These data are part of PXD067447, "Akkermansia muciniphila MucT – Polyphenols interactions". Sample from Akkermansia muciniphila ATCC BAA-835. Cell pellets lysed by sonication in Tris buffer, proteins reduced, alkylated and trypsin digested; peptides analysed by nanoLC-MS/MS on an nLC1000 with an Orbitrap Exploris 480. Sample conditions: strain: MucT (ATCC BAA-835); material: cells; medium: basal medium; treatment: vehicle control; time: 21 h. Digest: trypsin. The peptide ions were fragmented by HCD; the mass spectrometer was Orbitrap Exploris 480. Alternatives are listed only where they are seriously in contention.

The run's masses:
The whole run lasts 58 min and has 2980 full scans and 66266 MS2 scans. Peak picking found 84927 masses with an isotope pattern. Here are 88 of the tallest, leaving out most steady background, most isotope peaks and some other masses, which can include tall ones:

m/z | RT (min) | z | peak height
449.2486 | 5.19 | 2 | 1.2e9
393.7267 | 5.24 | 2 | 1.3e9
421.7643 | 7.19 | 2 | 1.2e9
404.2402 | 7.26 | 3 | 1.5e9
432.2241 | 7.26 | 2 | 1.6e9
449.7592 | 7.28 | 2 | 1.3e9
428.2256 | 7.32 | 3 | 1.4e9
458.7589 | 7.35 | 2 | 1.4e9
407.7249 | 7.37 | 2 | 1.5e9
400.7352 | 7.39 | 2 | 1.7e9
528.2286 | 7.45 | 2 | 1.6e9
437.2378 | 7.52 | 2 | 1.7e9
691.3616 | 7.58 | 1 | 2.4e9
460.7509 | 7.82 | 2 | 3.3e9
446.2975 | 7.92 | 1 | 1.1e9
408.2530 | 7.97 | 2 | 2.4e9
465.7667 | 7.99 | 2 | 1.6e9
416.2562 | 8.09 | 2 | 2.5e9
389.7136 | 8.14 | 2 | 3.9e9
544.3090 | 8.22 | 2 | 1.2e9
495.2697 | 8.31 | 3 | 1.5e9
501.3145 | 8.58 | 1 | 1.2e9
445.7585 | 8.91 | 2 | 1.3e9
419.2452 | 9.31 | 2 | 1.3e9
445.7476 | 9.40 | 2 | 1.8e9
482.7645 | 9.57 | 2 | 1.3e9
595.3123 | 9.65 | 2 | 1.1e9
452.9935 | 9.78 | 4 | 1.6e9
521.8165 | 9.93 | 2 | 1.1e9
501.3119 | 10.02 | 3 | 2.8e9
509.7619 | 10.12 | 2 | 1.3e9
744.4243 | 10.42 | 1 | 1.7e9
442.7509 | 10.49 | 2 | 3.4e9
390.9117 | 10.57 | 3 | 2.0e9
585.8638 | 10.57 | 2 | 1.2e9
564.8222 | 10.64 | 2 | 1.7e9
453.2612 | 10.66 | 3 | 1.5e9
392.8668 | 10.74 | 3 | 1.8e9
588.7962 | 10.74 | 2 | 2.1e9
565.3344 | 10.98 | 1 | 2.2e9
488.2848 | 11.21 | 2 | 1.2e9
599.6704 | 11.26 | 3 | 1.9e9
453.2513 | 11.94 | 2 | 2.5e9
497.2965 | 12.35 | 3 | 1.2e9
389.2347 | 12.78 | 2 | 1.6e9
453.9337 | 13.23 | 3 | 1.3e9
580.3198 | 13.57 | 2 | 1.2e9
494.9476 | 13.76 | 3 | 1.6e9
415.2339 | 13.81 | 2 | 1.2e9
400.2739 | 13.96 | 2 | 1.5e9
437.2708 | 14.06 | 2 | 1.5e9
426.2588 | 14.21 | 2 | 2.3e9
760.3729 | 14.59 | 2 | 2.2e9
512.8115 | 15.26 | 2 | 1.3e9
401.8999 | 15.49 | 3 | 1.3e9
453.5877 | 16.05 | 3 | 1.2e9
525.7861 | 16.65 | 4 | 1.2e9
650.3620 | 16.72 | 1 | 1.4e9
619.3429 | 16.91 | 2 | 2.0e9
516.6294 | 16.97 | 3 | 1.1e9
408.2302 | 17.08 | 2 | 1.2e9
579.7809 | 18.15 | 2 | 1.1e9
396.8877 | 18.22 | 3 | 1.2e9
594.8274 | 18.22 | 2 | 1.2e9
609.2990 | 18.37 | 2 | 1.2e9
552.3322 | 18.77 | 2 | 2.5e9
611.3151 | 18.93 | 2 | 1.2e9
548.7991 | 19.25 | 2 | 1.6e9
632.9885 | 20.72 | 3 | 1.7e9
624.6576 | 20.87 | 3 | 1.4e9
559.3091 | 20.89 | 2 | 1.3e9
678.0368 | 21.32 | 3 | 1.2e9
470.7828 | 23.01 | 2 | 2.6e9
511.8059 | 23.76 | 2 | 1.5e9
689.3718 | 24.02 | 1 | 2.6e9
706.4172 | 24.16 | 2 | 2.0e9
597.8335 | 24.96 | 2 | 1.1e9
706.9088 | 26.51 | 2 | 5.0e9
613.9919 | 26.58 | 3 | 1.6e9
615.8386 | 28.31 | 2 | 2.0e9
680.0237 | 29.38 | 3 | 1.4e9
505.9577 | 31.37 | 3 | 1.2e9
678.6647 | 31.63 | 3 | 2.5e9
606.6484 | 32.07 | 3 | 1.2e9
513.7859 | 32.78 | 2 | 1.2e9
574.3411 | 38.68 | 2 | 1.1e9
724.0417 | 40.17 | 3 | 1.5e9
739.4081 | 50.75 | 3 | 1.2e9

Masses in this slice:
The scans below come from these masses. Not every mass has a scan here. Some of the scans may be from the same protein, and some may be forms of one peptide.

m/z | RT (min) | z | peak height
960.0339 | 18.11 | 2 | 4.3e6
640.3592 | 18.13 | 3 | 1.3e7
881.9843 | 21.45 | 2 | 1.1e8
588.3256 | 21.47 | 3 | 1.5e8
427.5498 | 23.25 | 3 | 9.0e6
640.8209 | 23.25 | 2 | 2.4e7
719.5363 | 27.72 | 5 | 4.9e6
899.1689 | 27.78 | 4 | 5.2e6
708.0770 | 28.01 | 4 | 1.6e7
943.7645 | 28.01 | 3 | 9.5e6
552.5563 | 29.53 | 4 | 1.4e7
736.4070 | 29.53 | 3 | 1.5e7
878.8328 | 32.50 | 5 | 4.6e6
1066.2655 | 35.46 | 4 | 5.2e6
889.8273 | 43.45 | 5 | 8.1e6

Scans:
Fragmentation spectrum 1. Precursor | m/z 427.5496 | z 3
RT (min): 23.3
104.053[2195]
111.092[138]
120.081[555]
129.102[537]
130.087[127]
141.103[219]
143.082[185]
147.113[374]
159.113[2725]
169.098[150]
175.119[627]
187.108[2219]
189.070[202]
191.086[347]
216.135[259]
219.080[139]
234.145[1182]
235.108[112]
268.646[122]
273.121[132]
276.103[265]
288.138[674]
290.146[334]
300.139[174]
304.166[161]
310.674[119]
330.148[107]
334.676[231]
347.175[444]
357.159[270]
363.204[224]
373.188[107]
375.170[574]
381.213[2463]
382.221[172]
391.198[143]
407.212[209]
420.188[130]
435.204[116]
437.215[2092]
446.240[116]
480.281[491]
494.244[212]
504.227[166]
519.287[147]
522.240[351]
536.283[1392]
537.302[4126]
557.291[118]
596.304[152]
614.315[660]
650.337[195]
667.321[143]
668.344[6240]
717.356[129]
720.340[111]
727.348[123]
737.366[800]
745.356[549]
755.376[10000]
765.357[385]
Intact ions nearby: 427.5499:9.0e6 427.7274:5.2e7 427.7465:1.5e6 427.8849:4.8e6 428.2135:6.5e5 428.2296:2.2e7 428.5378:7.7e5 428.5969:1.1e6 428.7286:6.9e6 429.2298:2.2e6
Peaks accounted for:
104.05 → imm M
120.08 → imm F
175.12 → y1
268.65 → y4++
273.12 → y2-NH3
290.15 → y2
420.19 → y3-NH3
437.22 → y3
536.28 → y4
557.29 → b5
596.30 → b6-H2O
614.32 → b6
667.32 → y5
717.36 → a7
727.35 → b7-H2O
745.36 → b7
Top hit: KLADEGMVFDR (near certain, 99%)
Source protein: Sulfatase (Amuc_1033, B2UQX4)
Likely also present: VSMGVFSK/2 at m/z 427.73, with y1 147.11, b2 187.11, y2 234.15, b4 375.17, y3 381.21, y4 480.28, y5 537.30, y6 668.34, y7 755.38

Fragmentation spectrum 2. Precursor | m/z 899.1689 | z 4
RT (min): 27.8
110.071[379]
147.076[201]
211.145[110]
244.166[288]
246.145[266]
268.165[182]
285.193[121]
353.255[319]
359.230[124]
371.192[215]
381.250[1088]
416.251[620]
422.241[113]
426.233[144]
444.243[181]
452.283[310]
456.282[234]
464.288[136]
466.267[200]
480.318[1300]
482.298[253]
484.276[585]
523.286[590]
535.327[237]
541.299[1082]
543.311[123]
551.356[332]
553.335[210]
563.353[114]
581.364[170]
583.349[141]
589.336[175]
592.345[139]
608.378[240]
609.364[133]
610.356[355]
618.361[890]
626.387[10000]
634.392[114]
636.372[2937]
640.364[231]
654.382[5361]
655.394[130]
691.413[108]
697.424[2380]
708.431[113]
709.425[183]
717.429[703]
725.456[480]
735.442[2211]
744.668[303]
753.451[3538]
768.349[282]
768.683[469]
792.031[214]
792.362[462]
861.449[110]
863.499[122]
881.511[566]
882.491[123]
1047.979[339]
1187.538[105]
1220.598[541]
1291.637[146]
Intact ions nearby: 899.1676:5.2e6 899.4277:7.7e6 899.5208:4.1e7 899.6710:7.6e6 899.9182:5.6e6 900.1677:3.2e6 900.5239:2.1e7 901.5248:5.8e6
Peaks accounted for:
110.07 → imm H
244.17 → y2
589.34 → y5
744.67 → b19+++
768.35 → b20+++
768.68 → b20+++ iso1
792.03 → b21+++
792.36 → b21+++ iso1
861.45 → y8
1047.98 → b18++
1187.54 → b21++
1220.60 → y11
1291.64 → y12
Top hit: ACIYTGRHSHMNGYLFNEHAAPFDGSQPTFPK (toss-up, 60%)
Source protein: Sulfatase (Amuc_1033, B2UQX4), if the peptide is right

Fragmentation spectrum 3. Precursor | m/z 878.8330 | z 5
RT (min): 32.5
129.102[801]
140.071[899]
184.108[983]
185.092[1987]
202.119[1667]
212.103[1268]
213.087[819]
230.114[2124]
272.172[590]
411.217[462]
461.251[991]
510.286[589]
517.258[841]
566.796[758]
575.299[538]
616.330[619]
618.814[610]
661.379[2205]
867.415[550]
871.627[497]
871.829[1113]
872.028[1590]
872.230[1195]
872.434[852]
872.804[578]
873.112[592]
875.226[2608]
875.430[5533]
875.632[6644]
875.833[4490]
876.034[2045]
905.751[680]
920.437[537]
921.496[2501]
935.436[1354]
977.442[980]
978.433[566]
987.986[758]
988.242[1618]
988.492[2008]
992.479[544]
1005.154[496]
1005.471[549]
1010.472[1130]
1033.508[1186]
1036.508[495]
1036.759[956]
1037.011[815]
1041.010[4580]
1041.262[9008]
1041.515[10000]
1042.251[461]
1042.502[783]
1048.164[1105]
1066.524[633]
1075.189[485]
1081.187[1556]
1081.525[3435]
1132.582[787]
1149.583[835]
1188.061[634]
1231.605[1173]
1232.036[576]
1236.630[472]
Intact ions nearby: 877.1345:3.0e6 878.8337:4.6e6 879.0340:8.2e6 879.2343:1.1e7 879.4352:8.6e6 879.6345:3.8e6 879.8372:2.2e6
Peaks accounted for:
129.10 → y1-H2O
202.12 → a2
212.10 → b2-H2O
213.09 → b2-NH3
230.11 → b2
461.25 → y7++
517.26 → b9-NH3++
566.80 → b10-NH3++
575.30 → b10++
616.33 → b11-NH3++
618.81 → y10++
661.38 → y5
875.23 → prec-H2O^5
875.43 → prec-NH3^5
875.63 → prec-NH3^5 iso1
875.83 → prec-NH3^5 iso2
876.03 → prec-NH3^5 iso3
921.50 → y7
935.44 → y16++
977.44 → y25+++
1010.47 → y26+++
1033.51 → b9-NH3
1042.50 → y18++
1048.16 → y27+++
1081.19 → b29+++
1081.53 → b19-NH3++
1132.58 → b10-NH3
1188.06 → y20++
1236.63 → y10
Top hit: QTPDQRPNIVVIVTDDHSYQTLGTCEKDSPMPYPNFRK (very likely, 90%)
Source protein: Sulfatase (Amuc_1033, B2UQX4)

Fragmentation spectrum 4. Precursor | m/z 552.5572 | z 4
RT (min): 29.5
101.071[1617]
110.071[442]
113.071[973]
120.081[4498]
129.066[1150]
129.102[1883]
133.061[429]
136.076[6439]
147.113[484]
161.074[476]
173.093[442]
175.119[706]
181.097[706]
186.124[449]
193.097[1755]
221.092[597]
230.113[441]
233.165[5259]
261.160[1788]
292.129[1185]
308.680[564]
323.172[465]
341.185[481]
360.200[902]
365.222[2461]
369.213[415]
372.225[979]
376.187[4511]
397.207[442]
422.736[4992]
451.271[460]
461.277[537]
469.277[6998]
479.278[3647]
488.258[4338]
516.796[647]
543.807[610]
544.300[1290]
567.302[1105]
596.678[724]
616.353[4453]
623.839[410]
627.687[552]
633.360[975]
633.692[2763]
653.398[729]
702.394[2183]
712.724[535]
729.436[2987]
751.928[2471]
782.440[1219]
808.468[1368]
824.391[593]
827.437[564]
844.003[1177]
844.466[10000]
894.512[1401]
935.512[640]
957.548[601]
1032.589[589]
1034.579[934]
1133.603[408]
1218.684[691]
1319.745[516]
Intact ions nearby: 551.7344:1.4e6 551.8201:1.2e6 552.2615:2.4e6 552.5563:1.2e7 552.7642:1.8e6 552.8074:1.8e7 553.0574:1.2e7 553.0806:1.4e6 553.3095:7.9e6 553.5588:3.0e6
Peaks accounted for:
101.07 → a2
110.07 → imm H
129.07 → b2
129.10 → y1-H2O
136.08 → imm Y
147.11 → y1
292.13 → b3
323.17 → internal-PPGA
372.23 → y4
469.28 → y5
516.80 → y10++
596.68 → y17+++
653.40 → y7
702.39 → y13++
712.72 → y20+++
751.93 → y14++
782.44 → y8
808.47 → y15++
894.51 → y17++
1032.59 → y10
Top hit: AGYQTAIVGKWHLEAIPPGAK (near certain, 99%)
Source protein: Sulfatase (Amuc_1033, B2UQX4)

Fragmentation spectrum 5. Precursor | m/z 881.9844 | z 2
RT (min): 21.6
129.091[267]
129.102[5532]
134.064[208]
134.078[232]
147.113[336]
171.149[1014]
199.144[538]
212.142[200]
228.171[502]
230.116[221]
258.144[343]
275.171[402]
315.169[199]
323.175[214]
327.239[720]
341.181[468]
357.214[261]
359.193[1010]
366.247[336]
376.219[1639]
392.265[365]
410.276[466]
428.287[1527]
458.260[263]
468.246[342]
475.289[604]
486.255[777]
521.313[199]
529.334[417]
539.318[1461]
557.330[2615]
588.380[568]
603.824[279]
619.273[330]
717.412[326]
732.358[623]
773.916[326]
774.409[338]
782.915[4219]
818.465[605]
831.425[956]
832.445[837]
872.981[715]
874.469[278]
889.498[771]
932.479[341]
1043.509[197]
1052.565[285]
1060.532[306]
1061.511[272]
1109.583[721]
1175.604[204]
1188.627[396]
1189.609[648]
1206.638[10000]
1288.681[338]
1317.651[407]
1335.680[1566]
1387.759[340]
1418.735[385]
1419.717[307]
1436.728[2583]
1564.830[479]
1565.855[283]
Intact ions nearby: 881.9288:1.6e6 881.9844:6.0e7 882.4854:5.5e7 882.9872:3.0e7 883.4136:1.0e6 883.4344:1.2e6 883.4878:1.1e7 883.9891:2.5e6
Peaks accounted for:
129.10 → y1-H2O
147.11 → y1
171.15 → a2
199.14 → b2
228.17 → internal-VK
258.14 → y2-NH3
275.17 → y2
327.24 → b3
359.19 → y3-NH3
376.22 → y3
410.28 → b4-H2O
428.29 → b4
458.26 → y4-NH3
475.29 → y4
529.33 → a5
539.32 → b5-H2O
557.33 → b5
603.82 → y11++
619.27 → internal-PGYATE
717.41 → y6
773.92 → y14-H2O++
774.41 → y14-NH3++
782.92 → y14++
818.47 → y7
832.45 → y15++
872.98 → prec-H2O++
874.47 → b8
889.50 → y8
1052.57 → y9
1109.58 → y10
1175.60 → b11
1188.63 → y11-H2O
1189.61 → y11-NH3
1206.64 → y11
1288.68 → b12
1335.68 → y12
1387.76 → b13
1436.73 → y13
1564.83 → y14
Top hit: VVKTEPGYATELVTQK (near certain, 99%)
Source protein: Sulfatase (Amuc_1033, B2UQX4)

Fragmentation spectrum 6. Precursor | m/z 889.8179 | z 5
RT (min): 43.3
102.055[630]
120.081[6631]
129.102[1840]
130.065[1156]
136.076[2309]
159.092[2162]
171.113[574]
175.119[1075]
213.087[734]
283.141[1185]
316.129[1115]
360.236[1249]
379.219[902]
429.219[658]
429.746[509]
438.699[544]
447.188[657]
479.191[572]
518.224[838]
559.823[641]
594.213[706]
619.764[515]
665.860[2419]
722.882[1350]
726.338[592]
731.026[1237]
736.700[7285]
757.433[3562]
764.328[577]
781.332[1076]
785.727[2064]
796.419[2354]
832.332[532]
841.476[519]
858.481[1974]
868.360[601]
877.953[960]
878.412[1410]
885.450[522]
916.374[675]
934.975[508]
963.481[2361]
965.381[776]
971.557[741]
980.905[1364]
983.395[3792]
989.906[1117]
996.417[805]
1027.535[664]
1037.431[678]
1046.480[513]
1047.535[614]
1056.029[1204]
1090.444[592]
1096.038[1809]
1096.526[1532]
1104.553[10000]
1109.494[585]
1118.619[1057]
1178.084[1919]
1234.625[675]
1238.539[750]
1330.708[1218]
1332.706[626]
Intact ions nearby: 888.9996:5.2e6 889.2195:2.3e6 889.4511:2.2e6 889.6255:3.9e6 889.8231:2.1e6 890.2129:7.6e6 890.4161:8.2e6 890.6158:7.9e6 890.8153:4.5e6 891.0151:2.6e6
Peaks accounted for:
102.06 → imm E
120.08 → imm F
136.08 → imm Y
159.09 → y4+++
175.12 → y1
213.09 → internal-PD
283.14 → internal-PGQ
316.13 → internal-WE
360.24 → y3
379.22 → y7++
429.75 → y8++
479.19 → internal-YWE
518.22 → internal-PTGFD
559.82 → y10++
665.86 → y12++
722.88 → y13++
736.70 → y20+++
757.43 → y7
781.33 → b7
785.73 → y21+++
796.42 → y14++
858.48 → y8
868.36 → b8
877.95 → y15++
878.41 → y38^5
916.37 → b16-NH3++
934.98 → y16++
963.48 → y17++
965.38 → b9-NH3
971.56 → y9
980.91 → b17-NH3++
1037.43 → b18-NH3++
1056.03 → y19++
1096.04 → y20-NH3++
1104.55 → y20++
1118.62 → y10
1178.08 → y21++
1234.63 → y22++
1330.71 → y12
Top hit: GDTSKYESNPTGFDYWEIFPGQGNYFNPDFITPGKDGKR (near certain, 99%)
Source protein: a variant or close relative of Sulfatase (Amuc_1033, B2UQX4)

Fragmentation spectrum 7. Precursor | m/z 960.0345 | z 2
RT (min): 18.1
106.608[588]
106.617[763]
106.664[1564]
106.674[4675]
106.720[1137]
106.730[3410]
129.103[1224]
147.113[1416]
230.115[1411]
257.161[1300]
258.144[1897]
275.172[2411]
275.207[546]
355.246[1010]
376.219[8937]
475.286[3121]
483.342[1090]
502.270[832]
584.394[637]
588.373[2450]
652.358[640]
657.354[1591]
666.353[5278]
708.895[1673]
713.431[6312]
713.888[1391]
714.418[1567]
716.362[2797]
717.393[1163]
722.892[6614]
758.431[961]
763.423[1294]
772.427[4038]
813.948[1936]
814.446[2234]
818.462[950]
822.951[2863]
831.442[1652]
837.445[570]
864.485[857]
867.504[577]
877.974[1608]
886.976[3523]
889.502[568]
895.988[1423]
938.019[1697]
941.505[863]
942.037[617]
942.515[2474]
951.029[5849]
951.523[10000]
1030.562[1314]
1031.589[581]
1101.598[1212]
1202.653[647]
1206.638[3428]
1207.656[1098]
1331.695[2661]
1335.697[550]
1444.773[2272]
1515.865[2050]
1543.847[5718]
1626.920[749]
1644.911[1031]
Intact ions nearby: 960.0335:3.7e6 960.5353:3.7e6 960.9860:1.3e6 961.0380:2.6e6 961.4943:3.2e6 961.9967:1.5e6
Compared with scan 5, this peptide measures about 156.10 Da heavier. Shared peaks include scan 5's y1, y2, y3, y4, y7, y8, y11 and y12. Shifted by that mass: that scan's b2 to 355.25 (b3 here), b3 to 483.34 (b4 here), b4 to 584.39 (b5 here), b5 to 713.43 (b6 here), b8 to 1030.56 (b9 here).
Peaks accounted for:
129.10 → y1-H2O
147.11 → y1
230.12 → internal-TQ
257.16 → y2-H2O
258.14 → y2-NH3
275.17 → y2
355.25 → b3
376.22 → y3
475.29 → y4
483.34 → b4
584.39 → b5
588.37 → y5
657.35 → b12-H2O++
666.35 → b12++
713.43 → b6
713.89 → b13-H2O++
722.89 → b13++
763.42 → b14-H2O++
772.43 → b14++
813.95 → b15-H2O++
814.45 → b15-NH3++
818.46 → y7
822.95 → b15++
867.50 → b8
877.97 → b16-H2O++
886.98 → b16++
889.50 → y8
951.03 → prec-H2O++
951.52 → prec-NH3++
1030.56 → b9
1101.60 → b10
1202.65 → b11
1206.64 → y11
1331.70 → b12
1335.70 → y12
1444.77 → b13
1543.85 → b14
1644.91 → b15
Top hit: RVVKTEPGYATELVTQK (near certain, 99%)
Source protein: Sulfatase (Amuc_1033, B2UQX4)

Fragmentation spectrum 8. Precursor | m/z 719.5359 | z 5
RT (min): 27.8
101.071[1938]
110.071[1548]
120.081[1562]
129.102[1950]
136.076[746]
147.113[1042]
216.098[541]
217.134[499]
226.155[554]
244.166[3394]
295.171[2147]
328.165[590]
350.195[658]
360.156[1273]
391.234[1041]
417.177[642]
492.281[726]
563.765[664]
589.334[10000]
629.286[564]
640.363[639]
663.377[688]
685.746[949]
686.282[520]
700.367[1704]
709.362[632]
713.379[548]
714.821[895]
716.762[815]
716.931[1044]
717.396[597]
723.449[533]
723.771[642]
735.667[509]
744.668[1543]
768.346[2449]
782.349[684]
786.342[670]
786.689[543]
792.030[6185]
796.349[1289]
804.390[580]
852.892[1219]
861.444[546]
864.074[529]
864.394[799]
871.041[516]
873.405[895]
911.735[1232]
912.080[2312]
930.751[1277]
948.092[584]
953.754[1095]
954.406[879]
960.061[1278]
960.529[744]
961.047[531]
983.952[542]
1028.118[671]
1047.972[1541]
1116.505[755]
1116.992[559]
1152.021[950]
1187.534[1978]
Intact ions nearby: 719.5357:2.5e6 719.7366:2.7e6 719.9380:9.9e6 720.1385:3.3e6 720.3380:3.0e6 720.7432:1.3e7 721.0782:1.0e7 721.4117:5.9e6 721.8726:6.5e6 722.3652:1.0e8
Peaks accounted for:
101.07 → imm Q
110.07 → imm H
120.08 → imm F
129.10 → y1-H2O
136.08 → imm Y
147.11 → y1
216.10 → internal-SQ
226.16 → y2-H2O
244.17 → y2
295.17 → y5++
350.20 → y6-H2O++
360.16 → internal-PFD
391.23 → y3
417.18 → internal-PFDG
492.28 → y4
563.77 → b10++
589.33 → y5
629.29 → b11++
700.37 → y6-NH3
714.82 → b13++
717.40 → y6
744.67 → b19+++
768.35 → b20+++
792.03 → b21+++
796.35 → b14++
852.89 → b15++
861.44 → y8
873.41 → b23+++
911.74 → b24+++
930.75 → b25+++
1047.97 → b18++
1116.51 → b19++
1152.02 → b20++
1187.53 → b21++
Top hit: ACIYTGRHSHMNGYLFNEHAAPFDGSQPTFPK (near certain, 99%)
Source protein: Sulfatase (Amuc_1033, B2UQX4)

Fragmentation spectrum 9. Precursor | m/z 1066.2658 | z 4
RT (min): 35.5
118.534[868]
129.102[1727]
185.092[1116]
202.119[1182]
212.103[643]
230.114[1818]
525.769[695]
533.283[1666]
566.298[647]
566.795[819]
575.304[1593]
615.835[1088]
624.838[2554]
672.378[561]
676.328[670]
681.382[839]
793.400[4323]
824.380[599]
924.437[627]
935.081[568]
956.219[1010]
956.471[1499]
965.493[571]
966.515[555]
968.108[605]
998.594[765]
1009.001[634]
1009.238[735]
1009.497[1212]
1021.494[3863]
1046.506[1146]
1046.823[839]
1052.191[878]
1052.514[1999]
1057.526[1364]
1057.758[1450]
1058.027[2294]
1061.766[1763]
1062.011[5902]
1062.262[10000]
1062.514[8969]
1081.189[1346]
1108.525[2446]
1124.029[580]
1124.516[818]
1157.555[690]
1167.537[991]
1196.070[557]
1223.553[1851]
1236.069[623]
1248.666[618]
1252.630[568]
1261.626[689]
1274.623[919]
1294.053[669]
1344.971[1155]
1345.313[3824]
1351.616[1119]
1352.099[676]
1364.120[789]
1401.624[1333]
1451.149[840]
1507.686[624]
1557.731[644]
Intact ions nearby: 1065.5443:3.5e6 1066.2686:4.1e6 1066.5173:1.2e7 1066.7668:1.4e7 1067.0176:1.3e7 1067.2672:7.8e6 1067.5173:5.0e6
Against scan 3, this peptide measures about 128.09 Da lighter. The peaks in common include scan 3's b2, b10++ and b29+++. Shifted by that mass, divided by the ion's charge: scan 3's y5 to 533.28 (y4 here), y7 to 793.40 (y6 here), y10 to 1108.53 (y9 here), y20++ to 1124.03 (y19++ here).
Peaks accounted for:
185.09 → internal-SP
202.12 → a2
212.10 → b2-H2O
230.11 → b2
525.77 → b9++
533.28 → y4
566.30 → b10-H2O++
566.80 → b10-NH3++
575.30 → b10++
615.84 → b11-H2O++
624.84 → b11++
672.38 → b12-H2O++
676.33 → y11++
681.38 → b12++
793.40 → y6
824.38 → y21+++
924.44 → y7
1021.49 → y8
1061.77 → prec-H2O++++
1062.01 → prec-NH3++++
1062.26 → prec-NH3++++ iso1
1062.51 → prec-NH3++++ iso2
1081.19 → b29+++
1108.53 → y9
1124.03 → y19++
1167.54 → y20++
1196.07 → b21-NH3++
1223.55 → y10
1236.07 → y21++
1248.67 → b11
1252.63 → b22-NH3++
1344.97 → y35+++
1345.31 → y35+++ iso1
1401.62 → y24++
1451.15 → y25++
1507.69 → y26++
Top hit: QTPDQRPNIVVIVTDDHSYQTLGTCEKDSPMPYPNFR (very likely, 90%)
Source protein: Sulfatase (Amuc_1033, B2UQX4)

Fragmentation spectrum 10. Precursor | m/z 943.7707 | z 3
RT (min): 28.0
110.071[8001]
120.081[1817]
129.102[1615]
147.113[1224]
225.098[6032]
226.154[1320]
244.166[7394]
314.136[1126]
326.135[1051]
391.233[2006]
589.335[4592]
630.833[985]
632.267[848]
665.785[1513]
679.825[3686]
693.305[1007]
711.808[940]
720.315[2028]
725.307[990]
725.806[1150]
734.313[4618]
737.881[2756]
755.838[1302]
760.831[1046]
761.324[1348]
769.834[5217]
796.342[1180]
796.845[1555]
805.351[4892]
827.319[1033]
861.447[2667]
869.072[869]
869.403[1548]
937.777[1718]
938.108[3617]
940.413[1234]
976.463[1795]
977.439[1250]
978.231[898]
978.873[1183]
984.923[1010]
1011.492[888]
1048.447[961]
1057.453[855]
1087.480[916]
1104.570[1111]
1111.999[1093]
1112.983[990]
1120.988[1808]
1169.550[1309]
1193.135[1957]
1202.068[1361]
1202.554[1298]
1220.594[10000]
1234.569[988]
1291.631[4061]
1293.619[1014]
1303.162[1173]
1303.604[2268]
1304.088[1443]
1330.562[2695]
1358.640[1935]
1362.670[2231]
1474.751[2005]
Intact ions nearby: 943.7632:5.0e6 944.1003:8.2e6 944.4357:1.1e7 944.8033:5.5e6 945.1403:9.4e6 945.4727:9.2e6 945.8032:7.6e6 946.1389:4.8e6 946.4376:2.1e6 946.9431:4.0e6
Compared with scan 8, the neutral mass is about 764.35 Da lighter. Recurring here: that scan's y1, y2, y3, y5 and y8. Moved by the same mass, divided by the ion's charge: that scan's b18++ to 665.79 (b11++ here), b19++ to 734.31 (b12++ here), b20++ to 769.83 (b13++ here), b21++ to 805.35 (b14++ here).
Peaks accounted for:
110.07 → imm H
120.08 → imm F
129.10 → y1-H2O
147.11 → y1
225.10 → b2
226.15 → y2-H2O
244.17 → y2
391.23 → y3
589.34 → y5
632.27 → internal-PFDGSQ
665.79 → b11++
725.31 → b12-H2O++
725.81 → b12-NH3++
734.31 → b12++
760.83 → b13-H2O++
761.32 → b13-NH3++
769.83 → b13++
796.34 → b14-H2O++
796.85 → b14-NH3++
805.35 → b14++
827.32 → b7
861.45 → y8
869.07 → y23+++
869.40 → y23+++ iso1
940.41 → b8
984.92 → b17++
1048.45 → b19-NH3++
1087.48 → b9
1120.99 → b20++
1220.59 → y11
1234.57 → y22++
1291.63 → y12
1330.56 → b11
1362.67 → y13
Top hit: HSHMNGYLFNEHAAPFDGSQPTFPK (near certain, 99%)
Source protein: Sulfatase (Amuc_1033, B2UQX4)

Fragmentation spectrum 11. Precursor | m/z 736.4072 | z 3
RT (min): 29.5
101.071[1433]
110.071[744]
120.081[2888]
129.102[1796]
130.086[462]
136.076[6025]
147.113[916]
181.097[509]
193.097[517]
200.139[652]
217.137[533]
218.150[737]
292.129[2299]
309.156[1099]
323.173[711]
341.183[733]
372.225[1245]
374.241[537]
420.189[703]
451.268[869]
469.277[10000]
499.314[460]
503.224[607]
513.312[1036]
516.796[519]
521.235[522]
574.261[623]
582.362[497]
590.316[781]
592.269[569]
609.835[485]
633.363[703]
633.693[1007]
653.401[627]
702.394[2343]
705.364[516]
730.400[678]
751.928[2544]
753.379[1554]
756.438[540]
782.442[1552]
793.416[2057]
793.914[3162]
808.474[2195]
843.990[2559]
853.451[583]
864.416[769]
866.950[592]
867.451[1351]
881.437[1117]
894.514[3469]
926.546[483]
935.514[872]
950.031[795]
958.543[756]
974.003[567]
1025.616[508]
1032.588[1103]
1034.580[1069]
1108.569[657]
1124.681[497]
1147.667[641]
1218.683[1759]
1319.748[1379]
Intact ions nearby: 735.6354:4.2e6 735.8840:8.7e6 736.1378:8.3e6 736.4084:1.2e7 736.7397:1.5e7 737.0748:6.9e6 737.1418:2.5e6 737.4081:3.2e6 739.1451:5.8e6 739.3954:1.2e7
The same neutral mass as scan 4, in a different charge state and at about the same time. Shared peaks include that scan's y7, y8, y10, y10++, y13++, y14++, y15++ and y17++.
Peaks accounted for:
101.07 → a2
110.07 → imm H
129.10 → y1-H2O
130.09 → y1-NH3
136.08 → imm Y
147.11 → y1
200.14 → y2-H2O
218.15 → y2
292.13 → b3
323.17 → internal-PPGA
372.23 → y4
420.19 → b4
469.28 → y5
503.22 → b5-H2O
516.80 → y10++
521.24 → b5
574.26 → b6-H2O
582.36 → y6
592.27 → b6
609.84 → y11++
653.40 → y7
702.39 → y13++
705.36 → b7
730.40 → prec-H2O+++
751.93 → y14++
782.44 → y8
808.47 → y15++
843.99 → y16++
894.51 → y17++
950.03 → y18-NH3++
958.54 → y18++
1032.59 → y10
Top hit: AGYQTAIVGKWHLEAIPPGAK (near certain, 99%)
Source protein: Sulfatase (Amuc_1033, B2UQX4)
Likely also present: SGRVLKDAVVVSSGDDFVNIQYTDGVAK/4 at m/z 735.64, with y4 374.24, b5 513.31, y6 590.32, y7 753.38, b7 756.44, y8 881.44, b9 926.55, b10 1025.62, y10 1108.57, b11 1124.68

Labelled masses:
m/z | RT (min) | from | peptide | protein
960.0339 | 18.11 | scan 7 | RVVKTEPGYATELVTQK | Sulfatase (B2UQX4)
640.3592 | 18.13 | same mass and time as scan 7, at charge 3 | RVVKTEPGYATELVTQK | Sulfatase (B2UQX4)
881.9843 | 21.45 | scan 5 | VVKTEPGYATELVTQK | Sulfatase (B2UQX4)
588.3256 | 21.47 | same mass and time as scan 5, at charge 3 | VVKTEPGYATELVTQK | Sulfatase (B2UQX4)
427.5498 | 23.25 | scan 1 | KLADEGMVFDR | Sulfatase (B2UQX4)
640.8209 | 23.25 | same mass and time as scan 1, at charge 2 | KLADEGMVFDR | Sulfatase (B2UQX4)
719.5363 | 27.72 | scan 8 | ACIYTGRHSHMNGYLFNEHAAPFDGSQPTFPK | Sulfatase (B2UQX4)
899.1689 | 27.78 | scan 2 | ACIYTGRHSHMNGYLFNEHAAPFDGSQPTFPK (uncertain) | Sulfatase (B2UQX4), if the peptide is right
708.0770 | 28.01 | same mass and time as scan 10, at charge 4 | HSHMNGYLFNEHAAPFDGSQPTFPK | Sulfatase (B2UQX4)
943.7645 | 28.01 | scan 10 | HSHMNGYLFNEHAAPFDGSQPTFPK | Sulfatase (B2UQX4)
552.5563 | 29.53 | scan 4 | AGYQTAIVGKWHLEAIPPGAK | Sulfatase (B2UQX4)
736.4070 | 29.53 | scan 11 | AGYQTAIVGKWHLEAIPPGAK | Sulfatase (B2UQX4)
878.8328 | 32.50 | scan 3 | QTPDQRPNIVVIVTDDHSYQTLGTCEKDSPMPYPNFRK | Sulfatase (B2UQX4)
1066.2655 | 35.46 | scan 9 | QTPDQRPNIVVIVTDDHSYQTLGTCEKDSPMPYPNFR | Sulfatase (B2UQX4)
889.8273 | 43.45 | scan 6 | GDTSKYESNPTGFDYWEIFPGQGNYFNPDFITPGKDGKR | a variant or close relative of Sulfatase (B2UQX4)

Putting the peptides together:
- Scans 1, 3, 4, 5, 6, 7, 8, 9, 10 and 11: 9 peptides of Sulfatase (Amuc_1033, B2UQX4) or of its close relatives. Scan 2 may belong here too.